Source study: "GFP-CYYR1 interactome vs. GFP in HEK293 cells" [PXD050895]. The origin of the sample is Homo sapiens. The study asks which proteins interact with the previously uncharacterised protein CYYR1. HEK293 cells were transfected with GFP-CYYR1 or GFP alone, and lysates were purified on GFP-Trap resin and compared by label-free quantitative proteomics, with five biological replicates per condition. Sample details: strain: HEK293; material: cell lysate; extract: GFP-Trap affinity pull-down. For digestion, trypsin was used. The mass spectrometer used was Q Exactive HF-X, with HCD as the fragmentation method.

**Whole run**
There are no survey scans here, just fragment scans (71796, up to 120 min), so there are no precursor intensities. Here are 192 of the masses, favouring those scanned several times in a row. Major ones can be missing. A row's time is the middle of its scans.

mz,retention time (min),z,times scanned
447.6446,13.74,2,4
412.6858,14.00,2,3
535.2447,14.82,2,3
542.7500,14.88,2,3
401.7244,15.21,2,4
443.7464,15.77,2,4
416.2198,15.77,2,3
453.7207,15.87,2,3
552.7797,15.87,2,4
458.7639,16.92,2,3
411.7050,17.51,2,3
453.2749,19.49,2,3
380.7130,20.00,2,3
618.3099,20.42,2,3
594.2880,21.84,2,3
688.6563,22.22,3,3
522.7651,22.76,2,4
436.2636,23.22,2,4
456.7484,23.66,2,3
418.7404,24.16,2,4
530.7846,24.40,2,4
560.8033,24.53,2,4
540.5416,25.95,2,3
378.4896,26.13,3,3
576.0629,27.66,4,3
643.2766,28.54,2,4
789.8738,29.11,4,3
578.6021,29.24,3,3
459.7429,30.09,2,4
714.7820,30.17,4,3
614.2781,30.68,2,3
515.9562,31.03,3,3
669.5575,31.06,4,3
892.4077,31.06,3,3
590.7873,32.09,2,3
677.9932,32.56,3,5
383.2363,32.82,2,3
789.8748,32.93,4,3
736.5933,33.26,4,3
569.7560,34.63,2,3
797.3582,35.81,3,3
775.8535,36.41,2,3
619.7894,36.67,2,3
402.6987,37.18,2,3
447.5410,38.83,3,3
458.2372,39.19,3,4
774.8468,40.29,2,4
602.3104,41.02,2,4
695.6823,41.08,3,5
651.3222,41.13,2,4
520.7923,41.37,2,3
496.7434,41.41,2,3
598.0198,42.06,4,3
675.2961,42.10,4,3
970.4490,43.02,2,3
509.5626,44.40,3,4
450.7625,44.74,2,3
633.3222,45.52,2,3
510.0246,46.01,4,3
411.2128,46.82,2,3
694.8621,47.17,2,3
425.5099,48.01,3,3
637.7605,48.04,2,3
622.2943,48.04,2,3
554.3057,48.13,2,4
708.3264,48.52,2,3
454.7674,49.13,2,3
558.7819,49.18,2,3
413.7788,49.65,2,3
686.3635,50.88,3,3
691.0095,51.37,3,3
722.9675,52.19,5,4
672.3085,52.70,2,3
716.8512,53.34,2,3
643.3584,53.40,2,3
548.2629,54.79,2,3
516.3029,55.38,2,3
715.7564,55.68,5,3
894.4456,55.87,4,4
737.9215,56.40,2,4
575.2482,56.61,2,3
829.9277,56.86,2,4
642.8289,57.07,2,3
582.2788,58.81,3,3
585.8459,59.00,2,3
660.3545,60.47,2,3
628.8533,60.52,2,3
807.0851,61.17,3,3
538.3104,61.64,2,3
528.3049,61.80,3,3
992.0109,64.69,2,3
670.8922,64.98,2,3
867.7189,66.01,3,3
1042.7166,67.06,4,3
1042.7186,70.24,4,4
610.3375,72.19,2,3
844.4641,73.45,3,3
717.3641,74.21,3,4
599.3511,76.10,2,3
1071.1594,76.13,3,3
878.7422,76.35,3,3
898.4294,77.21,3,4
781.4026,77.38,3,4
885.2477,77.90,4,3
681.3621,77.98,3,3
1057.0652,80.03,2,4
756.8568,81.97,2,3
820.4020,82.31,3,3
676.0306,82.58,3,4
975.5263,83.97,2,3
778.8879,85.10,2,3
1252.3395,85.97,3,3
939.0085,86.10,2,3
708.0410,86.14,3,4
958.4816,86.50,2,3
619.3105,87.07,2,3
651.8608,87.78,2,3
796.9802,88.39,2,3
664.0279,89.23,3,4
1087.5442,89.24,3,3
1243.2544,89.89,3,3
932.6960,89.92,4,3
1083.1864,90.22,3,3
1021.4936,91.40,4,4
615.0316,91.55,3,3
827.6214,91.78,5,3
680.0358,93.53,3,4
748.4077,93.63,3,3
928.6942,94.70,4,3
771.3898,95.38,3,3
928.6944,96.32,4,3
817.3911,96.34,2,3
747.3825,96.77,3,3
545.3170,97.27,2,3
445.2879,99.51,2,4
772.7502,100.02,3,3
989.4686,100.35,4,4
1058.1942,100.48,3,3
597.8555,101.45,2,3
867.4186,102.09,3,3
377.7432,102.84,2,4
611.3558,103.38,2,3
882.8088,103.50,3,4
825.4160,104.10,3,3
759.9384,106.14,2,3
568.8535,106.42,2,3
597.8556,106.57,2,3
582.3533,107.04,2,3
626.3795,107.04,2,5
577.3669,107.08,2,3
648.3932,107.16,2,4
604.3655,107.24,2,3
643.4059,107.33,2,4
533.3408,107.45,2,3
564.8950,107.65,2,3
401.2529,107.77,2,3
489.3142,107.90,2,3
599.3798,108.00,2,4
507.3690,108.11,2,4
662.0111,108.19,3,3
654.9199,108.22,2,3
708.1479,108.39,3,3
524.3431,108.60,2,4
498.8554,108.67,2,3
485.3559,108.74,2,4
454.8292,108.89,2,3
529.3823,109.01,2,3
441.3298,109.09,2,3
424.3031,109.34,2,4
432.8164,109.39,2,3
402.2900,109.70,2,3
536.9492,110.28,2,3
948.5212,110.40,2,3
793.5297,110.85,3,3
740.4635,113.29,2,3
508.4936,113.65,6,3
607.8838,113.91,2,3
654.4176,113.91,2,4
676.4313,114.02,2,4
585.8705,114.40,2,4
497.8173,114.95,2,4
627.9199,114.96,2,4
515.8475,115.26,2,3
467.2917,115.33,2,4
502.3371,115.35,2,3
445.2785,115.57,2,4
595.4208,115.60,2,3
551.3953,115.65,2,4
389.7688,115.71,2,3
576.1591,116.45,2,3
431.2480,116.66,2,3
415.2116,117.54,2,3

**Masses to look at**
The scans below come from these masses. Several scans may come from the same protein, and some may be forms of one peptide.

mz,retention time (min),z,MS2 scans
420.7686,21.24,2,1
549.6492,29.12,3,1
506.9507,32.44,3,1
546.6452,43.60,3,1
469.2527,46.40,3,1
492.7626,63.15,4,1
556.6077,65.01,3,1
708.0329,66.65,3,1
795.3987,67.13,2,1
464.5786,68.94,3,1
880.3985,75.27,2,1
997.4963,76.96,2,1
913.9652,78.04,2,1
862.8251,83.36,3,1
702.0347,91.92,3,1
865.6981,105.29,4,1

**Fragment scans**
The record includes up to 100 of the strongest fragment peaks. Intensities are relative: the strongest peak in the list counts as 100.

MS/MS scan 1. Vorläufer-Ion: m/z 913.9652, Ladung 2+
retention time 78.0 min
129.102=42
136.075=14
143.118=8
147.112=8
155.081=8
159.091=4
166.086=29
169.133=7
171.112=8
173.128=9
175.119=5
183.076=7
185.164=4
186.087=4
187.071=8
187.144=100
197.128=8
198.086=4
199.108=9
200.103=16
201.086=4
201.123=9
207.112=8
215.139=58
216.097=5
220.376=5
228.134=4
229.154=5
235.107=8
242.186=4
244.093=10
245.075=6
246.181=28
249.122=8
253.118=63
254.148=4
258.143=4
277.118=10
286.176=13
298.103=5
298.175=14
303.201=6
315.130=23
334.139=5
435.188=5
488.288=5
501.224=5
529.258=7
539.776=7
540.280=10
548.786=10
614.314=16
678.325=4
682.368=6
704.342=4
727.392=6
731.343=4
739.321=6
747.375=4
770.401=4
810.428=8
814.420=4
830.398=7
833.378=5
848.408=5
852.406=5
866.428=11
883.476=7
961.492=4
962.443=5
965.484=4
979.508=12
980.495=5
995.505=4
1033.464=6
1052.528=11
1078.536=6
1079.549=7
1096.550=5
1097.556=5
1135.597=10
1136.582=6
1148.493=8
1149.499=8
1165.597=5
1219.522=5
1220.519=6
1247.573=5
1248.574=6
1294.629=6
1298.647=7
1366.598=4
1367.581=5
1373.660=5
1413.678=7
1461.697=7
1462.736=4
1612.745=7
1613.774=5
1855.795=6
Peak annotations: nothing assigned
Call: unassigned
A peptide near this m/z would explain some peaks: TPVPSTVQANTFEFADAEEDDEVKV (3+), giving 199.108 = b(2), 246.181 = y(2), 298.175 = b(3), 704.342 = y(6), 1033.464 = y(9), 1148.493 = y(10), 1366.598 = y(12)

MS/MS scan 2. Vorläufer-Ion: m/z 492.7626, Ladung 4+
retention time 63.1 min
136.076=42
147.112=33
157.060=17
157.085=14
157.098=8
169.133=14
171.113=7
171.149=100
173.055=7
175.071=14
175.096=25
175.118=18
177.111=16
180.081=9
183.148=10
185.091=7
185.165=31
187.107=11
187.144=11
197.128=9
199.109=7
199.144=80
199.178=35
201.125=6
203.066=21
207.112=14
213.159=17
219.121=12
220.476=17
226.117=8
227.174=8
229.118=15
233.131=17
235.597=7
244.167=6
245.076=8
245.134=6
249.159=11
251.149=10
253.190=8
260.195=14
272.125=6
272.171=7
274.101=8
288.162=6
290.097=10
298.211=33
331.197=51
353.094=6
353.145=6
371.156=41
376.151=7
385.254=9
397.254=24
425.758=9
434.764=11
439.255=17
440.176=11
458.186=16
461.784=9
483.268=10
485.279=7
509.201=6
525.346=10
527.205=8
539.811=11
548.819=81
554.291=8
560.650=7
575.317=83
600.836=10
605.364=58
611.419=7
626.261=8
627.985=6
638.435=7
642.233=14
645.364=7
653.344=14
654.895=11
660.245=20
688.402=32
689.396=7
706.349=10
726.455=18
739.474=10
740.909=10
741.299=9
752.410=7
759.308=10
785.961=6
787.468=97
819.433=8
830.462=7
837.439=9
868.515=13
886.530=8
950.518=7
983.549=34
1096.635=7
Peak annotations: 147.112 = y(1), 260.195 = y(2), 397.254 = y(3), 525.346 = y(4), 638.435 = y(5), 739.474 = y(6), 868.515 = y(7), 434.764 = y(7)^2+, 983.549 = y(8), 1096.635 = y(9), 548.819 = y(9)^2+, 605.364 = y(10)^2+, 654.895 = y(11)^2+, 740.909 = y(13)^2+, 203.066 = b(2), 290.097 = b(3), 660.245 = b(7), 759.308 = b(8), 425.758 = y(7)-18^2+, 483.268 = y(8)-18^2+, 539.811 = y(9)-18^2+, 527.205 = b(6)-18, 642.233 = b(7)-18, 741.299 = b(8)-18, 175.071 = a(2), 272.125 = internal GDV, 274.101 = internal TGD, 371.156 = internal PTGD
Call: SDSPTGDVLLDETLKHIK
Reliability: 0.99
Protein: Golgi phosphoprotein 3-like (GOLPH3L, Q9H4A5)

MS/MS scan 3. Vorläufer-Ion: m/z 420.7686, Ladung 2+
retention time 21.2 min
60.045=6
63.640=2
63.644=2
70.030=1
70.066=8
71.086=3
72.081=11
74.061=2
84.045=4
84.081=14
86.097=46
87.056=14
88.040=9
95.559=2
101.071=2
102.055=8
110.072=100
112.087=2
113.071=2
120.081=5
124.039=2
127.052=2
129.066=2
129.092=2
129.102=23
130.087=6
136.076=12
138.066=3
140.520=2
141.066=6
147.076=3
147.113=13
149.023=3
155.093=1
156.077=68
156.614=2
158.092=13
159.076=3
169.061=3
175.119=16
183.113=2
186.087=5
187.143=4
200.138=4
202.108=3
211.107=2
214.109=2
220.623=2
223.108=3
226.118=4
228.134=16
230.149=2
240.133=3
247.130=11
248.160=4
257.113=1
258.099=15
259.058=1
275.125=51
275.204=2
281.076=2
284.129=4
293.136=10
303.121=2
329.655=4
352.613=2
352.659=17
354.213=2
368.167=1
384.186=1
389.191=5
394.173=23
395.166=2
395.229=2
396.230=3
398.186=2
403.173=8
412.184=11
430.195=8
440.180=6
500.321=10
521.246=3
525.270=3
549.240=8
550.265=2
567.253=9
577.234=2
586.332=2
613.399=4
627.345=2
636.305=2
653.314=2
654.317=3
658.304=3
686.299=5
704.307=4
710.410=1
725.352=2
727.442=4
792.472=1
Peak annotations: 147.113 = y(1), 275.204 = y(2), 500.321 = y(4), 613.399 = y(5), 727.442 = y(6), 228.134 = b(2), 129.102 = y(1)-18, 130.087 = y(1)-17, 710.410 = y(6)-17, 211.107 = b(2)-17, 200.138 = a(2), 70.066 = imm P, 84.045 = imm Q-17, 84.081 = imm K-17, 86.097 = imm L/I, 87.056 = imm N, 101.071 = imm Q
Call: INLPQKK
Reliability: 0.95
Protein: Ribonucleases P/MRP protein subunit POP1 (POP1, Q99575)

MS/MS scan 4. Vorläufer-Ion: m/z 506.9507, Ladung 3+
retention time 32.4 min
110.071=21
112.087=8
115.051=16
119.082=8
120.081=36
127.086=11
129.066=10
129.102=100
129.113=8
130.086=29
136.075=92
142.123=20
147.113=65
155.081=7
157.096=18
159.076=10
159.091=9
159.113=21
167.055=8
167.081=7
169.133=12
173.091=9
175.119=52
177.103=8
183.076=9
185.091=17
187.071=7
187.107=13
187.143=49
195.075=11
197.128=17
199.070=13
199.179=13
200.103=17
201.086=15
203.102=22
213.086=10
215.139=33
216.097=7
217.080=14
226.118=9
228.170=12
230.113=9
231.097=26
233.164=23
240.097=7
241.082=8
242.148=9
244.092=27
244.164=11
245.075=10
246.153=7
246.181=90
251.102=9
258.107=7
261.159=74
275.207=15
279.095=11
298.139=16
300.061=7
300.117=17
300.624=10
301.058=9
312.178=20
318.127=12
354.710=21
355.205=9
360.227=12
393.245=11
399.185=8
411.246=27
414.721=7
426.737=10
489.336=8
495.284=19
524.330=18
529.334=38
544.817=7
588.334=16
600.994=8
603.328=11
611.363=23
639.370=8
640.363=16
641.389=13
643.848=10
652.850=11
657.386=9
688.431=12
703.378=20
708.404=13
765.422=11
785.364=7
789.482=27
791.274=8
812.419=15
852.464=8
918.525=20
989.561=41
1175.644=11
Peak annotations: 147.113 = y(1), 275.207 = y(2), 489.336 = y(4), 688.431 = y(6), 789.482 = y(7), 918.525 = y(8), 989.561 = y(9), 495.284 = y(9)^2+, 544.817 = y(10)^2+, 588.334 = y(11)^2+, 652.850 = y(12)^2+, 703.378 = y(13)^2+, 215.139 = b(2), 129.102 = y(1)-18, 130.086 = y(1)-17, 643.848 = y(12)-18^2+, 197.128 = b(2)-18, 187.143 = a(2), 300.117 = internal TES-18, 318.127 = internal TES
Call: ITESVAETAQTIKK
Reliability: 0.99
Protein: Synapse-associated protein 1 (SYAP1, Q96A49)

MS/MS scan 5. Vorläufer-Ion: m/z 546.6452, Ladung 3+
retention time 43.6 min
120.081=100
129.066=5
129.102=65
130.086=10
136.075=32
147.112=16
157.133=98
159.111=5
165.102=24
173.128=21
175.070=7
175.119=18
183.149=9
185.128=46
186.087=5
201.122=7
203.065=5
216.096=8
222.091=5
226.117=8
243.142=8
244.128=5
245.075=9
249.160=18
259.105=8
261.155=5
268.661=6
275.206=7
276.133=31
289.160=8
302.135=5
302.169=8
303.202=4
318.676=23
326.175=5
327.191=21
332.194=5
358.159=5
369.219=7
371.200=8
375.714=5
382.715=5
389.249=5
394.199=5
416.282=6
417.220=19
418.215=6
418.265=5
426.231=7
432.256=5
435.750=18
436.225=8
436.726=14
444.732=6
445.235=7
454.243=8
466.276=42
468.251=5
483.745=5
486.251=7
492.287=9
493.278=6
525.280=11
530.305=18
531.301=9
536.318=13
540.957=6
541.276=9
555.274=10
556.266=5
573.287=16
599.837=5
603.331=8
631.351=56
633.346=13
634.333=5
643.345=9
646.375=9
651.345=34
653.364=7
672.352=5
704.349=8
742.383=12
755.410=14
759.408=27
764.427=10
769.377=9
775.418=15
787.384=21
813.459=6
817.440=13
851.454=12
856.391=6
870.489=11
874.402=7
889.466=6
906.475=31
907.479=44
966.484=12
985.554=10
Peak annotations: 147.112 = y(1), 303.202 = y(3), 416.282 = y(4), 646.375 = y(6), 775.418 = y(7), 985.554 = y(9), 493.278 = y(9)^2+, 755.410 = y(14)^2+, 653.364 = b(6), 327.191 = b(6)^2+, 375.714 = b(7)^2+, 432.256 = b(8)^2+, 129.102 = y(1)-18, 130.086 = y(1)-17, 870.489 = y(8)-18, 435.750 = y(8)-18^2+, 318.676 = b(6)-17^2+
Call: KGPRVDPLETELGVK
Reliability: 0.90
Protein: Ubiquitin-protein ligase E3A (UBE3A, Q05086)
Another precursor seems to contribute: AIFQTIQNR (2+), giving 175.119 = y(1), 185.128 = b(2), 289.160 = y(2), 332.194 = b(3), 417.220 = y(3), 530.305 = y(4), 631.351 = y(5), 759.408 = y(6), 906.475 = y(7)

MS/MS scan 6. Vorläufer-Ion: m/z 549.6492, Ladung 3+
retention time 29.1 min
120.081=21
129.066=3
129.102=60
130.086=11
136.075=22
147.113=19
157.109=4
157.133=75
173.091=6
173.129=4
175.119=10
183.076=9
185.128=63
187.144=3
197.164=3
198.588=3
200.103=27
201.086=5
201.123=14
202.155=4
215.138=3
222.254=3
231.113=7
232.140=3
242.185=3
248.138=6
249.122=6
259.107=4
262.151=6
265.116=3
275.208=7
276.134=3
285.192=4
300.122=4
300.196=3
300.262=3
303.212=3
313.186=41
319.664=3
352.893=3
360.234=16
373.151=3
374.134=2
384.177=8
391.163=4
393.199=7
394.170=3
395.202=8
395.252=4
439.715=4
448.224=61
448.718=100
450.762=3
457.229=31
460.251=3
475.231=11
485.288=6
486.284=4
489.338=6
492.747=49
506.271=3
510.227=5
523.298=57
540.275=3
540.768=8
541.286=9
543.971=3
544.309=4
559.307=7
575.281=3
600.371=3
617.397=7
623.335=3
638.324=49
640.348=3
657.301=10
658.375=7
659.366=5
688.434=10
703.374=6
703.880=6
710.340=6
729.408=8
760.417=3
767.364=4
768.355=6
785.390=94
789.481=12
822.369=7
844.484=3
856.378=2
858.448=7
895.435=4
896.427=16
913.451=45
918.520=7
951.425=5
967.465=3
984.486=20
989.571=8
Relative to scan 4, this peptide measures about 128.10 Da heavier. Shared peaks include scan 4's y(1), y(2), y(4), y(6), y(7), y(8), y(9) and y(13)^2+.
Peak annotations: 147.113 = y(1), 275.208 = y(2), 489.338 = y(4), 617.397 = y(5), 688.434 = y(6), 789.481 = y(7), 395.252 = y(7)^2+, 918.520 = y(8), 989.571 = y(9), 703.374 = y(13)^2+, 242.185 = b(2), 559.307 = b(5), 658.375 = b(6), 729.408 = b(7), 858.448 = b(8), 129.102 = y(1)-18, 130.086 = y(1)-17, 600.371 = y(5)-17, 300.196 = y(5)-18^2+, 450.762 = y(8)-18^2+, 486.284 = y(9)-18^2+, 543.971 = p-17^3+, 544.309 = p-17^3+ isotope, 703.880 = y(13)^2+ isotope
Call: KITESVAETAQTIKK
Reliability: 0.90
Protein: Synapse-associated protein 1 (SYAP1, Q96A49)

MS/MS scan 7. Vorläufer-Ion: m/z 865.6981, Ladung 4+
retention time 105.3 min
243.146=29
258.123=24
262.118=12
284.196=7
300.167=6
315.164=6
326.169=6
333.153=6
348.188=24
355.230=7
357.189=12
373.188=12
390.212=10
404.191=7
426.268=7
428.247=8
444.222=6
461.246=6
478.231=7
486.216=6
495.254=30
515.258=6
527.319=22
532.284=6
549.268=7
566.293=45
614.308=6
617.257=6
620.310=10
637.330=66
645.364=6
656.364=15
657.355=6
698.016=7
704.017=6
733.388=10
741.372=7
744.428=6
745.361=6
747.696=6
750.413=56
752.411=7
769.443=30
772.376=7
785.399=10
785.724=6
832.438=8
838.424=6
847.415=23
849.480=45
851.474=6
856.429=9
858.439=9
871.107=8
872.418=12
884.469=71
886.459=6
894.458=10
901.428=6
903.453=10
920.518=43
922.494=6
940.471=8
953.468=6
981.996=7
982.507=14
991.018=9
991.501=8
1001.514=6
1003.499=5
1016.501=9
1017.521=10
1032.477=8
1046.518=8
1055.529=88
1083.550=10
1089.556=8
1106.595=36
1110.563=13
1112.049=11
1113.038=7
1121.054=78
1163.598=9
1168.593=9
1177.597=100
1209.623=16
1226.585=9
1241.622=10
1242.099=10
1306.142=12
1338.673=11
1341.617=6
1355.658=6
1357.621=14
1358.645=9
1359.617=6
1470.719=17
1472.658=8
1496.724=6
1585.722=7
Peak annotations: 348.188 = y(3), 495.254 = y(4), 566.293 = y(5), 637.330 = y(6), 750.413 = y(7), 849.480 = y(8), 920.518 = y(9), 1106.595 = y(10), 982.507 = y(18)^2+, 315.164 = b(3), 428.247 = b(4), 527.319 = b(5), 656.364 = b(6), 769.443 = b(7), 884.469 = b(8), 1110.563 = b(10), 1209.623 = b(11), 1338.673 = b(12), 1496.724 = b(14), 940.471 = b(18)^2+, 991.018 = b(19)^2+, 1055.529 = b(20)^2+, 704.017 = b(20)^3+, 1121.054 = b(21)^2+, 747.696 = b(21)^3+, 1177.597 = b(22)^2+, 785.399 = b(22)^3+, 847.415 = b(23)^3+, 1306.142 = b(24)^2+, 871.107 = b(24)^3+, 478.231 = y(4)-17, 549.268 = y(5)-17, 620.310 = y(6)-17, 733.388 = y(7)-17, 1089.556 = y(10)-17, 752.411 = b(7)-17, 981.996 = b(19)-18^2+, 1046.518 = b(20)-18^2+, 1112.049 = b(21)-18^2+, 1168.593 = b(22)-18^2+, 243.146 = internal NK, 258.123 = internal WA, 262.118 = internal FN, 284.196 = internal AVL, 300.167 = internal IW, 326.169 = internal LDP, 333.153 = internal AFN, 355.230 = internal AVLA, 357.189 = internal WAV, 390.212 = internal FNK, 404.191 = internal AAFN, 461.246 = internal AFNK, 486.216 = internal PSATE, 617.257 = internal PSATEM
Call: AKDLVELDPEVEGTKPSATEMIWAVLAAFNKS
Reliability: 0.99
Protein: Golgi phosphoprotein 3-like (GOLPH3L, Q9H4A5)

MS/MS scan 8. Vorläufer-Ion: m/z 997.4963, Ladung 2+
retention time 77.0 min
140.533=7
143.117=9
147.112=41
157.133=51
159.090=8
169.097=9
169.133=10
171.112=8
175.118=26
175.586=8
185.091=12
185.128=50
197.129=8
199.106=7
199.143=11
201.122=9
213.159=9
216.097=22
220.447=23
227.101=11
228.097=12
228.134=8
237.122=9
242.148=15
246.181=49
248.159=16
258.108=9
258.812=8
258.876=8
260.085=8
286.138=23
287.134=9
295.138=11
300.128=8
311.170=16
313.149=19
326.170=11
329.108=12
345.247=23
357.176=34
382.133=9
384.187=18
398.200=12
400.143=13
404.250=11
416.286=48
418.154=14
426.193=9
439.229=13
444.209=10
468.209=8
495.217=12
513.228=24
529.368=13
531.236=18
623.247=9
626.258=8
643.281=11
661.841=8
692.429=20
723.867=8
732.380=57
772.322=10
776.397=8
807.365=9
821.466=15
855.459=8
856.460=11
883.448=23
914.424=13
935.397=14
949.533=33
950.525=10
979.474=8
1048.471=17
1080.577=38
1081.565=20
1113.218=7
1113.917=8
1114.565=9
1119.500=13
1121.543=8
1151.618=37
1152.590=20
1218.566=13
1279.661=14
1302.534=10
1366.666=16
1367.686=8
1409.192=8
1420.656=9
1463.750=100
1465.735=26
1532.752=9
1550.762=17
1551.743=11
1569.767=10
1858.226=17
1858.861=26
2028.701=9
Peak annotations: 147.112 = y(1), 246.181 = y(2), 345.247 = y(3), 416.286 = y(4), 529.368 = y(5), 692.429 = y(6), 821.466 = y(7), 949.533 = y(8), 1080.577 = y(9), 1151.618 = y(10), 1279.661 = y(11), 1463.750 = y(13), 732.380 = y(13)^2+, 1550.762 = y(14), 185.128 = b(2), 242.148 = b(3), 357.176 = b(4), 444.209 = b(5), 531.236 = b(6), 914.424 = b(10), 723.867 = y(13)-17^2+, 1532.752 = y(14)-18, 426.193 = b(5)-18, 513.228 = b(6)-18, 157.133 = a(2), 143.117 = internal LG-28, 171.112 = internal LG, 185.091 = internal SP, 199.143 = internal VV, 216.097 = internal SQ, 258.108 = internal QE, 260.085 = internal GDS, 286.138 = internal LGD, 287.134 = internal SQA, 295.138 = internal PSQ-18, 313.149 = internal PSQ, 384.187 = internal PSQA, 643.281 = internal PSQAMQ
Call: ALGDSSPSQAMQEYIAVVK
Reliability: 0.99
Protein: Acyl-CoA-binding domain-containing protein 6 (ACBD6, Q9BR61)

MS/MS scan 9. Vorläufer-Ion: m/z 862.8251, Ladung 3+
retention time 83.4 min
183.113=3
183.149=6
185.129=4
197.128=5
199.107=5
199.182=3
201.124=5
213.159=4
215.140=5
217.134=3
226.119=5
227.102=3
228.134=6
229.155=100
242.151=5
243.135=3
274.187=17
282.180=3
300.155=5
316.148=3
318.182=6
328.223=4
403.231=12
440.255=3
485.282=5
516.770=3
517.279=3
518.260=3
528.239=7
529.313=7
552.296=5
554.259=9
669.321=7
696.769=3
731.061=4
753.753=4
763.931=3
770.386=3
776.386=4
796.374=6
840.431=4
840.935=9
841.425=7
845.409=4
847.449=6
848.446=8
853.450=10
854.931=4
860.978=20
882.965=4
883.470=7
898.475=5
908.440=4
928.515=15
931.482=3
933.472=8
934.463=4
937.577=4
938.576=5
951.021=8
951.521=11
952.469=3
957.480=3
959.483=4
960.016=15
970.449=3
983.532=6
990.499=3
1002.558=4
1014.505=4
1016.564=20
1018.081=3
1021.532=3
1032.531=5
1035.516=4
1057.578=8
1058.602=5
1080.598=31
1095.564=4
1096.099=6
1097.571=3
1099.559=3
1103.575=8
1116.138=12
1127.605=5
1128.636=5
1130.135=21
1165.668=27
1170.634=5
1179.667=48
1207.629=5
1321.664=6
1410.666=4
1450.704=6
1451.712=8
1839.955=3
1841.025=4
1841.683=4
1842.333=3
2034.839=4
Peak annotations: 229.155 = y(2), 328.223 = y(3), 933.472 = b(7), 1032.531 = b(8), 516.770 = b(8)^2+, 1103.575 = b(9), 552.296 = b(9)^2+, 860.978 = b(15)^2+, 960.016 = b(17)^2+, 1016.564 = b(18)^2+, 1080.598 = b(19)^2+, 1130.135 = b(20)^2+, 1179.667 = b(21)^2+, 951.021 = b(17)-18^2+, 951.521 = b(17)-17^2+, 199.182 = a(2), 197.128 = internal VP, 199.107 = internal PT, 215.140 = internal TL, 228.134 = internal QV, 242.151 = internal LQ, 440.255 = internal PTLQ
Call: LLREEEYVAPPRGPLPTLQVVPL
Reliability: 0.90
Protein: E3 ubiquitin ligase TRAF3IP2 (TRAF3IP2, O43734)

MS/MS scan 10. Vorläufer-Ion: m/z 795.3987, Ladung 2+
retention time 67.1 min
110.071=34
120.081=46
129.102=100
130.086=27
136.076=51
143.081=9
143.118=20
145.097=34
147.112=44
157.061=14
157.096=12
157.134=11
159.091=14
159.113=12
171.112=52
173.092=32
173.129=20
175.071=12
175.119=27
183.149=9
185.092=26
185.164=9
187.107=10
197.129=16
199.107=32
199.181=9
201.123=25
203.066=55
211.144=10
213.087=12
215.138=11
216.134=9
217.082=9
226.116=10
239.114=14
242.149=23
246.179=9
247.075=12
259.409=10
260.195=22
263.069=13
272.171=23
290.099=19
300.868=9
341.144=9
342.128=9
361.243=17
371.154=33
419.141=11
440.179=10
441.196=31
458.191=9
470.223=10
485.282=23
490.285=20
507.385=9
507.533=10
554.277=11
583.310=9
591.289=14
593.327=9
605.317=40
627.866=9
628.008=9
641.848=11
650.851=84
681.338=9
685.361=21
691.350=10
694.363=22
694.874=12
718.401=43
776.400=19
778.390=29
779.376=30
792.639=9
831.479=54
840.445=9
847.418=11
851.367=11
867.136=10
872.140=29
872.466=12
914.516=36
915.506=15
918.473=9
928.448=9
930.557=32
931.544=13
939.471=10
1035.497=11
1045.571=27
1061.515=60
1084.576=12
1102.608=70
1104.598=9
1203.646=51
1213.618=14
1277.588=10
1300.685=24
Compared with scan 2, the neutral mass is about 378.24 Da lighter. The peaks in common include that scan's b(2), b(3), y(1) and y(2). Moved by the same mass: scan 2's y(6) to 361.243 (y(3) here), y(7) to 490.285 (y(4) here), y(8) to 605.317 (y(5) here), y(9) to 718.401 (y(6) here).
Peak annotations: 147.112 = y(1), 260.195 = y(2), 361.243 = y(3), 490.285 = y(4), 605.317 = y(5), 718.401 = y(6), 831.479 = y(7), 930.557 = y(8), 1045.571 = y(9), 1102.608 = y(10), 1203.646 = y(11), 1300.685 = y(12), 650.851 = y(12)^2+, 694.363 = y(13)^2+, 203.066 = b(2), 290.099 = b(3), 129.102 = y(1)-18, 130.086 = y(1)-17, 1084.576 = y(10)-18, 593.327 = y(11)-18^2+, 641.848 = y(12)-18^2+, 685.361 = y(13)-18^2+, 175.071 = a(2), 371.154 = internal PTGD, 470.223 = internal PTGDV, 583.310 = internal PTGDVL
Call: SDSPTGDVLLDETLK
Reliability: 0.99
Protein: Golgi phosphoprotein 3-like (GOLPH3L, Q9H4A5)

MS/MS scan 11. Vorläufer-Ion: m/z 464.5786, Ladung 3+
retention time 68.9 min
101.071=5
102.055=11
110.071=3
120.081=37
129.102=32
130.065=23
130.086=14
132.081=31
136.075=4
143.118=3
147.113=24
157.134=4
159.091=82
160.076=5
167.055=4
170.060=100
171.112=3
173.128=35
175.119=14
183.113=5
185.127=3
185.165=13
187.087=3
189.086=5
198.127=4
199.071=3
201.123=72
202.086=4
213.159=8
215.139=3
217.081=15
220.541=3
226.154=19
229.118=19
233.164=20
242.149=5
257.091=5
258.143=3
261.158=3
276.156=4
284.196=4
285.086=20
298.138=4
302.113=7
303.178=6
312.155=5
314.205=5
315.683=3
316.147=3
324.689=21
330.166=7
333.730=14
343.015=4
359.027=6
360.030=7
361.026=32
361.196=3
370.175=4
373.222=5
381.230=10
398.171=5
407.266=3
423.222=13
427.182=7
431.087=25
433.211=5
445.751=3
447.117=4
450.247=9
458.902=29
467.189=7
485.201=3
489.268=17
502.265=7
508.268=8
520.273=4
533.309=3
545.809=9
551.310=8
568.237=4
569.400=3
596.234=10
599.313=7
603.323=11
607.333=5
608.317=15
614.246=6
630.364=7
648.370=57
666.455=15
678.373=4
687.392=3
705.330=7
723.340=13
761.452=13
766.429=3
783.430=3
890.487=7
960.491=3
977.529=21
Peak annotations: 147.113 = y(1), 276.156 = y(2), 423.222 = y(3), 648.370 = y(5), 324.689 = y(5)^2+, 761.452 = y(6), 381.230 = y(6)^2+, 445.751 = y(7)^2+, 977.529 = y(8), 489.268 = y(8)^2+, 545.809 = y(9)^2+, 603.323 = y(10)^2+, 302.113 = b(2), 129.102 = y(1)-18, 130.086 = y(1)-17, 258.143 = y(2)-18, 533.309 = y(4)-18, 630.364 = y(5)-18, 315.683 = y(5)-18^2+, 458.902 = p-17^3+, 298.138 = internal DLS-18, 312.155 = internal LSE-18, 316.147 = internal DLS, 330.166 = internal LSE, 373.222 = internal PKF, 502.265 = internal PKFE, 102.055 = imm E, 120.081 = imm F, 159.091 = imm W
Call: WDLSELPKFEK
Reliability: 0.99
Protein: Probable ATP-dependent RNA helicase DDX17 (DDX17, Q92841)

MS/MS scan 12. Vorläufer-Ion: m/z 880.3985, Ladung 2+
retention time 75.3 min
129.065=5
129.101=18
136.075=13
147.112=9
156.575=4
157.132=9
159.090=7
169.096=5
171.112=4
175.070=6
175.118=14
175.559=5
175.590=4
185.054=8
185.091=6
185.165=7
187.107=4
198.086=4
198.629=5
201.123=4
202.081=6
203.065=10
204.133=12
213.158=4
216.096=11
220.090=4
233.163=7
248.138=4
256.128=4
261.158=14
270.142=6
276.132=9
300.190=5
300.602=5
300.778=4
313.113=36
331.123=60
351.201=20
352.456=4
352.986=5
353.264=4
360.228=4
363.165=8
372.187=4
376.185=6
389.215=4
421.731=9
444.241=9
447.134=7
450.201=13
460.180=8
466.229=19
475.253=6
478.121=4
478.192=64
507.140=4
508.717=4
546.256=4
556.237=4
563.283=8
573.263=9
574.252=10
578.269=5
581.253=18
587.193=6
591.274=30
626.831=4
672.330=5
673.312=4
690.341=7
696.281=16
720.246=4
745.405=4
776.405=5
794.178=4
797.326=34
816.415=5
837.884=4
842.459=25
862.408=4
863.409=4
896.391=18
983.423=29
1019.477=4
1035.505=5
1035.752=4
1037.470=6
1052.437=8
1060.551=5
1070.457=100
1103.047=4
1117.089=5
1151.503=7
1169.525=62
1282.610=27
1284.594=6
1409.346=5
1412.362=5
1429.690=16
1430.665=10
Peak annotations: 147.112 = y(1), 204.133 = y(2), 351.201 = y(3), 466.229 = y(4), 581.253 = y(5), 696.281 = y(6), 797.326 = y(7), 896.391 = y(8), 983.423 = y(9), 1070.457 = y(10), 1169.525 = y(11), 1282.610 = y(12), 203.065 = b(2), 331.123 = b(3), 478.192 = b(4), 591.274 = b(5), 690.341 = b(6), 129.101 = y(1)-18, 187.107 = y(2)-17, 185.054 = b(2)-18, 313.113 = b(3)-18, 460.180 = b(4)-18, 573.263 = b(5)-18, 574.252 = b(5)-17, 672.330 = b(6)-18, 673.312 = b(6)-17, 175.070 = a(2), 563.283 = a(5), 185.165 = internal LV-28, 198.086 = internal SQ-18, 201.123 = internal VT, 213.158 = internal LV, 216.096 = internal SQ, 233.163 = internal FL-28, 248.138 = internal QF-28, 261.158 = internal FL, 276.132 = internal QF, 300.190 = internal LVS, 360.228 = internal FLV, 363.165 = internal SQF, 389.215 = internal QFL, 447.134 = internal TDDD
Call: DSQFLVSSVTDDDFGK
Reliability: 0.90
Protein: NF-X1-type zinc finger protein NFXL1 (NFXL1, Q6ZNB6)

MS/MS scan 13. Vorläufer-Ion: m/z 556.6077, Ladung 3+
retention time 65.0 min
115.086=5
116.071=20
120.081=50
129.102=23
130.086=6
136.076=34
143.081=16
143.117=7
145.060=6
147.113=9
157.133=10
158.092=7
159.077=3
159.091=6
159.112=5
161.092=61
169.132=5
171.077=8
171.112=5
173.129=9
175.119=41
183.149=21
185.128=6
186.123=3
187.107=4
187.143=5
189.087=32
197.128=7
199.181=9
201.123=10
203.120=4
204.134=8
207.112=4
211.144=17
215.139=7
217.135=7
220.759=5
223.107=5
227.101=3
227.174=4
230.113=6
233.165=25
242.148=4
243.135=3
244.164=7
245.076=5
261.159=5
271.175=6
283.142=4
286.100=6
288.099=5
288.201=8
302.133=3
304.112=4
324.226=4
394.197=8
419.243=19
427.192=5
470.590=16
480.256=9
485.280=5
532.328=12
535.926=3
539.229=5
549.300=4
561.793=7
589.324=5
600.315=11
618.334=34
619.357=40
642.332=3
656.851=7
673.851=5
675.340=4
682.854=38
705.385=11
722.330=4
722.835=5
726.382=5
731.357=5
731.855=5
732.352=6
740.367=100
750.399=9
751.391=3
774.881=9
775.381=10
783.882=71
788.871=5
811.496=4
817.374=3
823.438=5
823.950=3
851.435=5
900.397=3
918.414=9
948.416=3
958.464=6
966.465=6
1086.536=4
Peak annotations: 175.119 = y(1), 288.201 = y(2), 419.243 = y(3), 532.328 = y(4), 619.357 = y(5), 750.399 = y(6), 966.465 = y(8), 561.793 = y(9)^2+, 618.334 = y(10)^2+, 682.854 = y(11)^2+, 740.367 = y(12)^2+, 783.882 = y(13)^2+, 189.087 = b(2), 304.112 = b(3), 817.374 = b(7), 918.414 = b(8), 158.092 = y(1)-17, 271.175 = y(2)-17, 673.851 = y(11)-18^2+, 731.357 = y(12)-18^2+, 731.855 = y(12)-17^2+, 774.881 = y(13)-18^2+, 171.077 = b(2)-18, 286.100 = b(3)-18, 900.397 = b(8)-18, 161.092 = a(2), 173.129 = internal SL-28, 201.123 = internal SL, 215.139 = internal EL-28, 243.135 = internal EL, 245.076 = internal DE, 732.352 = y(12)-17^2+ isotope, 775.381 = y(13)-18^2+ isotope
Call: TSDELRDTMSLMIR
Reliability: 0.99
Protein: General transcription factor 3C polypeptide 5 (GTF3C5, Q9Y5Q8)

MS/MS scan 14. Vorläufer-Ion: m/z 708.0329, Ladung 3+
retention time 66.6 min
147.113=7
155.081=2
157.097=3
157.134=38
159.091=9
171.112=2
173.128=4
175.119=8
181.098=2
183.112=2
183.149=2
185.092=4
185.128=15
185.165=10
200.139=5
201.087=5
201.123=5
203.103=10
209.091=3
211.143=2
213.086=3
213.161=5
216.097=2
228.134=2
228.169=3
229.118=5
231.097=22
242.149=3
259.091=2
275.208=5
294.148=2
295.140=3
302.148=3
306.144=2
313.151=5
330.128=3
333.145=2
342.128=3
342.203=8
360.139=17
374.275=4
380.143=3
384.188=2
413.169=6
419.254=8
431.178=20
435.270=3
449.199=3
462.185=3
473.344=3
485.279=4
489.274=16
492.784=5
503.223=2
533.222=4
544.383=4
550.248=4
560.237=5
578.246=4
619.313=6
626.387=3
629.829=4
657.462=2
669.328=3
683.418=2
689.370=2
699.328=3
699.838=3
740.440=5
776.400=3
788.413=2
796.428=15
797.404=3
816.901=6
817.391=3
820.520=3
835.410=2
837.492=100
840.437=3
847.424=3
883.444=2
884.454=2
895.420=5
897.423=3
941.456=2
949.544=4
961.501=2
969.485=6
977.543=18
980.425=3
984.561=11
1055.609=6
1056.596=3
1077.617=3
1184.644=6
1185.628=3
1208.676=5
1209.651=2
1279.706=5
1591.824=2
Compared with scan 8, this peptide measures about 128.10 Da heavier. The peaks in common include scan 8's b(2), b(3) and y(1). Shifted by that mass: scan 8's y(2) to 374.275 (y(3) here), y(3) to 473.344 (y(4) here), y(4) to 544.383 (y(5) here), y(5) to 657.462 (y(6) here), y(6) to 820.520 (y(7) here).
Peak annotations: 147.113 = y(1), 275.208 = y(2), 374.275 = y(3), 473.344 = y(4), 544.383 = y(5), 657.462 = y(6), 820.520 = y(7), 1077.617 = y(9), 1208.676 = y(10), 1279.706 = y(11), 796.428 = y(14)^2+, 969.485 = y(18)^2+, 185.128 = b(2), 242.149 = b(3), 157.134 = a(2), 295.140 = internal PSQ-18, 313.151 = internal PSQ, 384.188 = internal PSQA
Call: ALGDSSPSQAMQEYIAVVKK
Reliability: 0.99
Protein: Acyl-CoA-binding domain-containing protein 6 (ACBD6, Q9BR61)
Another precursor seems to contribute: TEEAFPGGPLGALR (2+), giving 175.119 = y(1), 231.097 = b(2), 360.139 = b(3), 431.178 = b(4), 578.246 = b(5), 683.418 = y(7), 740.440 = y(8), 837.492 = y(9), 984.561 = y(10), 1184.644 = y(12)

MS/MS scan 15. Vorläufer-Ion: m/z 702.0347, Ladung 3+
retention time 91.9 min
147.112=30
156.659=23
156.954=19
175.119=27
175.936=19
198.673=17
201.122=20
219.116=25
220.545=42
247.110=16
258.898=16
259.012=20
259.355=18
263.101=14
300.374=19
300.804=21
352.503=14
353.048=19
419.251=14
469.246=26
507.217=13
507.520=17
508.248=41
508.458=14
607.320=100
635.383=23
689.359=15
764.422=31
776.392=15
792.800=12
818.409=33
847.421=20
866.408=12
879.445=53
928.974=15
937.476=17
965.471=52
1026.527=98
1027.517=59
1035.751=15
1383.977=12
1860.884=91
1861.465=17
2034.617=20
Peak annotations: 635.383 = y(5), 764.422 = y(6), 879.445 = y(7), 1026.527 = y(8), 508.248 = b(5), 607.320 = b(6), 818.409 = b(8), 965.471 = b(9), 937.476 = b(16)^2+
Call: VAEAHVPNFIFDEFRTVL
Reliability: 0.99
Protein: WASH complex subunit 5 (WASHC5, Q12768)

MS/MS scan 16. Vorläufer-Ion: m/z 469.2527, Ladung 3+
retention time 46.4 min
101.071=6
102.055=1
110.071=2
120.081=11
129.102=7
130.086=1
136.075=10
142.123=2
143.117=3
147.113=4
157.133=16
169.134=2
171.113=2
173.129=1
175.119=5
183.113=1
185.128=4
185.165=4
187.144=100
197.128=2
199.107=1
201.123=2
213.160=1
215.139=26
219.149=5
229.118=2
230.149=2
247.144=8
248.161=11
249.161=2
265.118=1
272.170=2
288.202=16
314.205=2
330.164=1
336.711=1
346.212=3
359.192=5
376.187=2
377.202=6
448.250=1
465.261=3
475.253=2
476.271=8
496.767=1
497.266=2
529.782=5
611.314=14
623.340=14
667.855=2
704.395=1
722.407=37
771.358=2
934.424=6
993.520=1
Peak annotations: 175.119 = y(1), 288.202 = y(2), 336.711 = y(5)^2+, 465.261 = y(7)^2+, 529.782 = y(8)^2+, 611.314 = y(9)^2+, 667.855 = y(10)^2+, 185.128 = b(2), 157.133 = a(2), 101.071 = imm Q, 102.055 = imm E, 136.075 = imm Y
Call: ALYEQEIRDLR
Reliability: 0.99
Protein: Neurofilament light polypeptide (NEFL, P07196)
Another precursor seems to contribute: TIVFVETK (2+), giving 147.113 = y(1), 215.139 = b(2), 248.161 = y(2), 314.205 = b(3), 377.202 = y(3), 476.271 = y(4), 623.340 = y(5), 722.407 = y(6)

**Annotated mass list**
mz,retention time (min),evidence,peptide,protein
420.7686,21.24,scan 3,INLPQKK,POP1
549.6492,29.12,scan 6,KITESVAETAQTIKK,SYAP1
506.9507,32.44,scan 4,ITESVAETAQTIKK,SYAP1
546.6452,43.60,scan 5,KGPRVDPLETELGVK,UBE3A
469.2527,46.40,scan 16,ALYEQEIRDLR,NEFL
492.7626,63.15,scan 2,SDSPTGDVLLDETLKHIK,GOLPH3L
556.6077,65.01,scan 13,TSDELRDTMSLMIR,GTF3C5
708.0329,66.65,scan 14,ALGDSSPSQAMQEYIAVVKK,ACBD6
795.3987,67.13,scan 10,SDSPTGDVLLDETLK,GOLPH3L
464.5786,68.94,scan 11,WDLSELPKFEK,DDX17
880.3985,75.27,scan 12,DSQFLVSSVTDDDFGK,NFXL1
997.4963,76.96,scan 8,ALGDSSPSQAMQEYIAVVK,ACBD6
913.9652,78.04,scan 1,unlabelled,-
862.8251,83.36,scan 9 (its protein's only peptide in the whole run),LLREEEYVAPPRGPLPTLQVVPL,TRAF3IP2 (rests on one peptide)
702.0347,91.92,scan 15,VAEAHVPNFIFDEFRTVL,WASHC5
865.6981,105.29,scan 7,AKDLVELDPEVEGTKPSATEMIWAVLAAFNKS,GOLPH3L

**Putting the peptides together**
- Scans 2, 7 and 10: 3 peptides of Golgi phosphoprotein 3-like (GOLPH3L, Q9H4A5). These scans cover residues 110-127 and 254-285 of its 285 residues.
- Scans 4 and 6: 2 peptides of Synapse-associated protein 1 (SYAP1, Q96A49). These scans cover residues 71-85 of its 352 residues.
- Scans 8 and 14: 2 peptides of Acyl-CoA-binding domain-containing protein 6 (ACBD6, Q9BR61). These scans cover residues 101-120 of its 282 residues.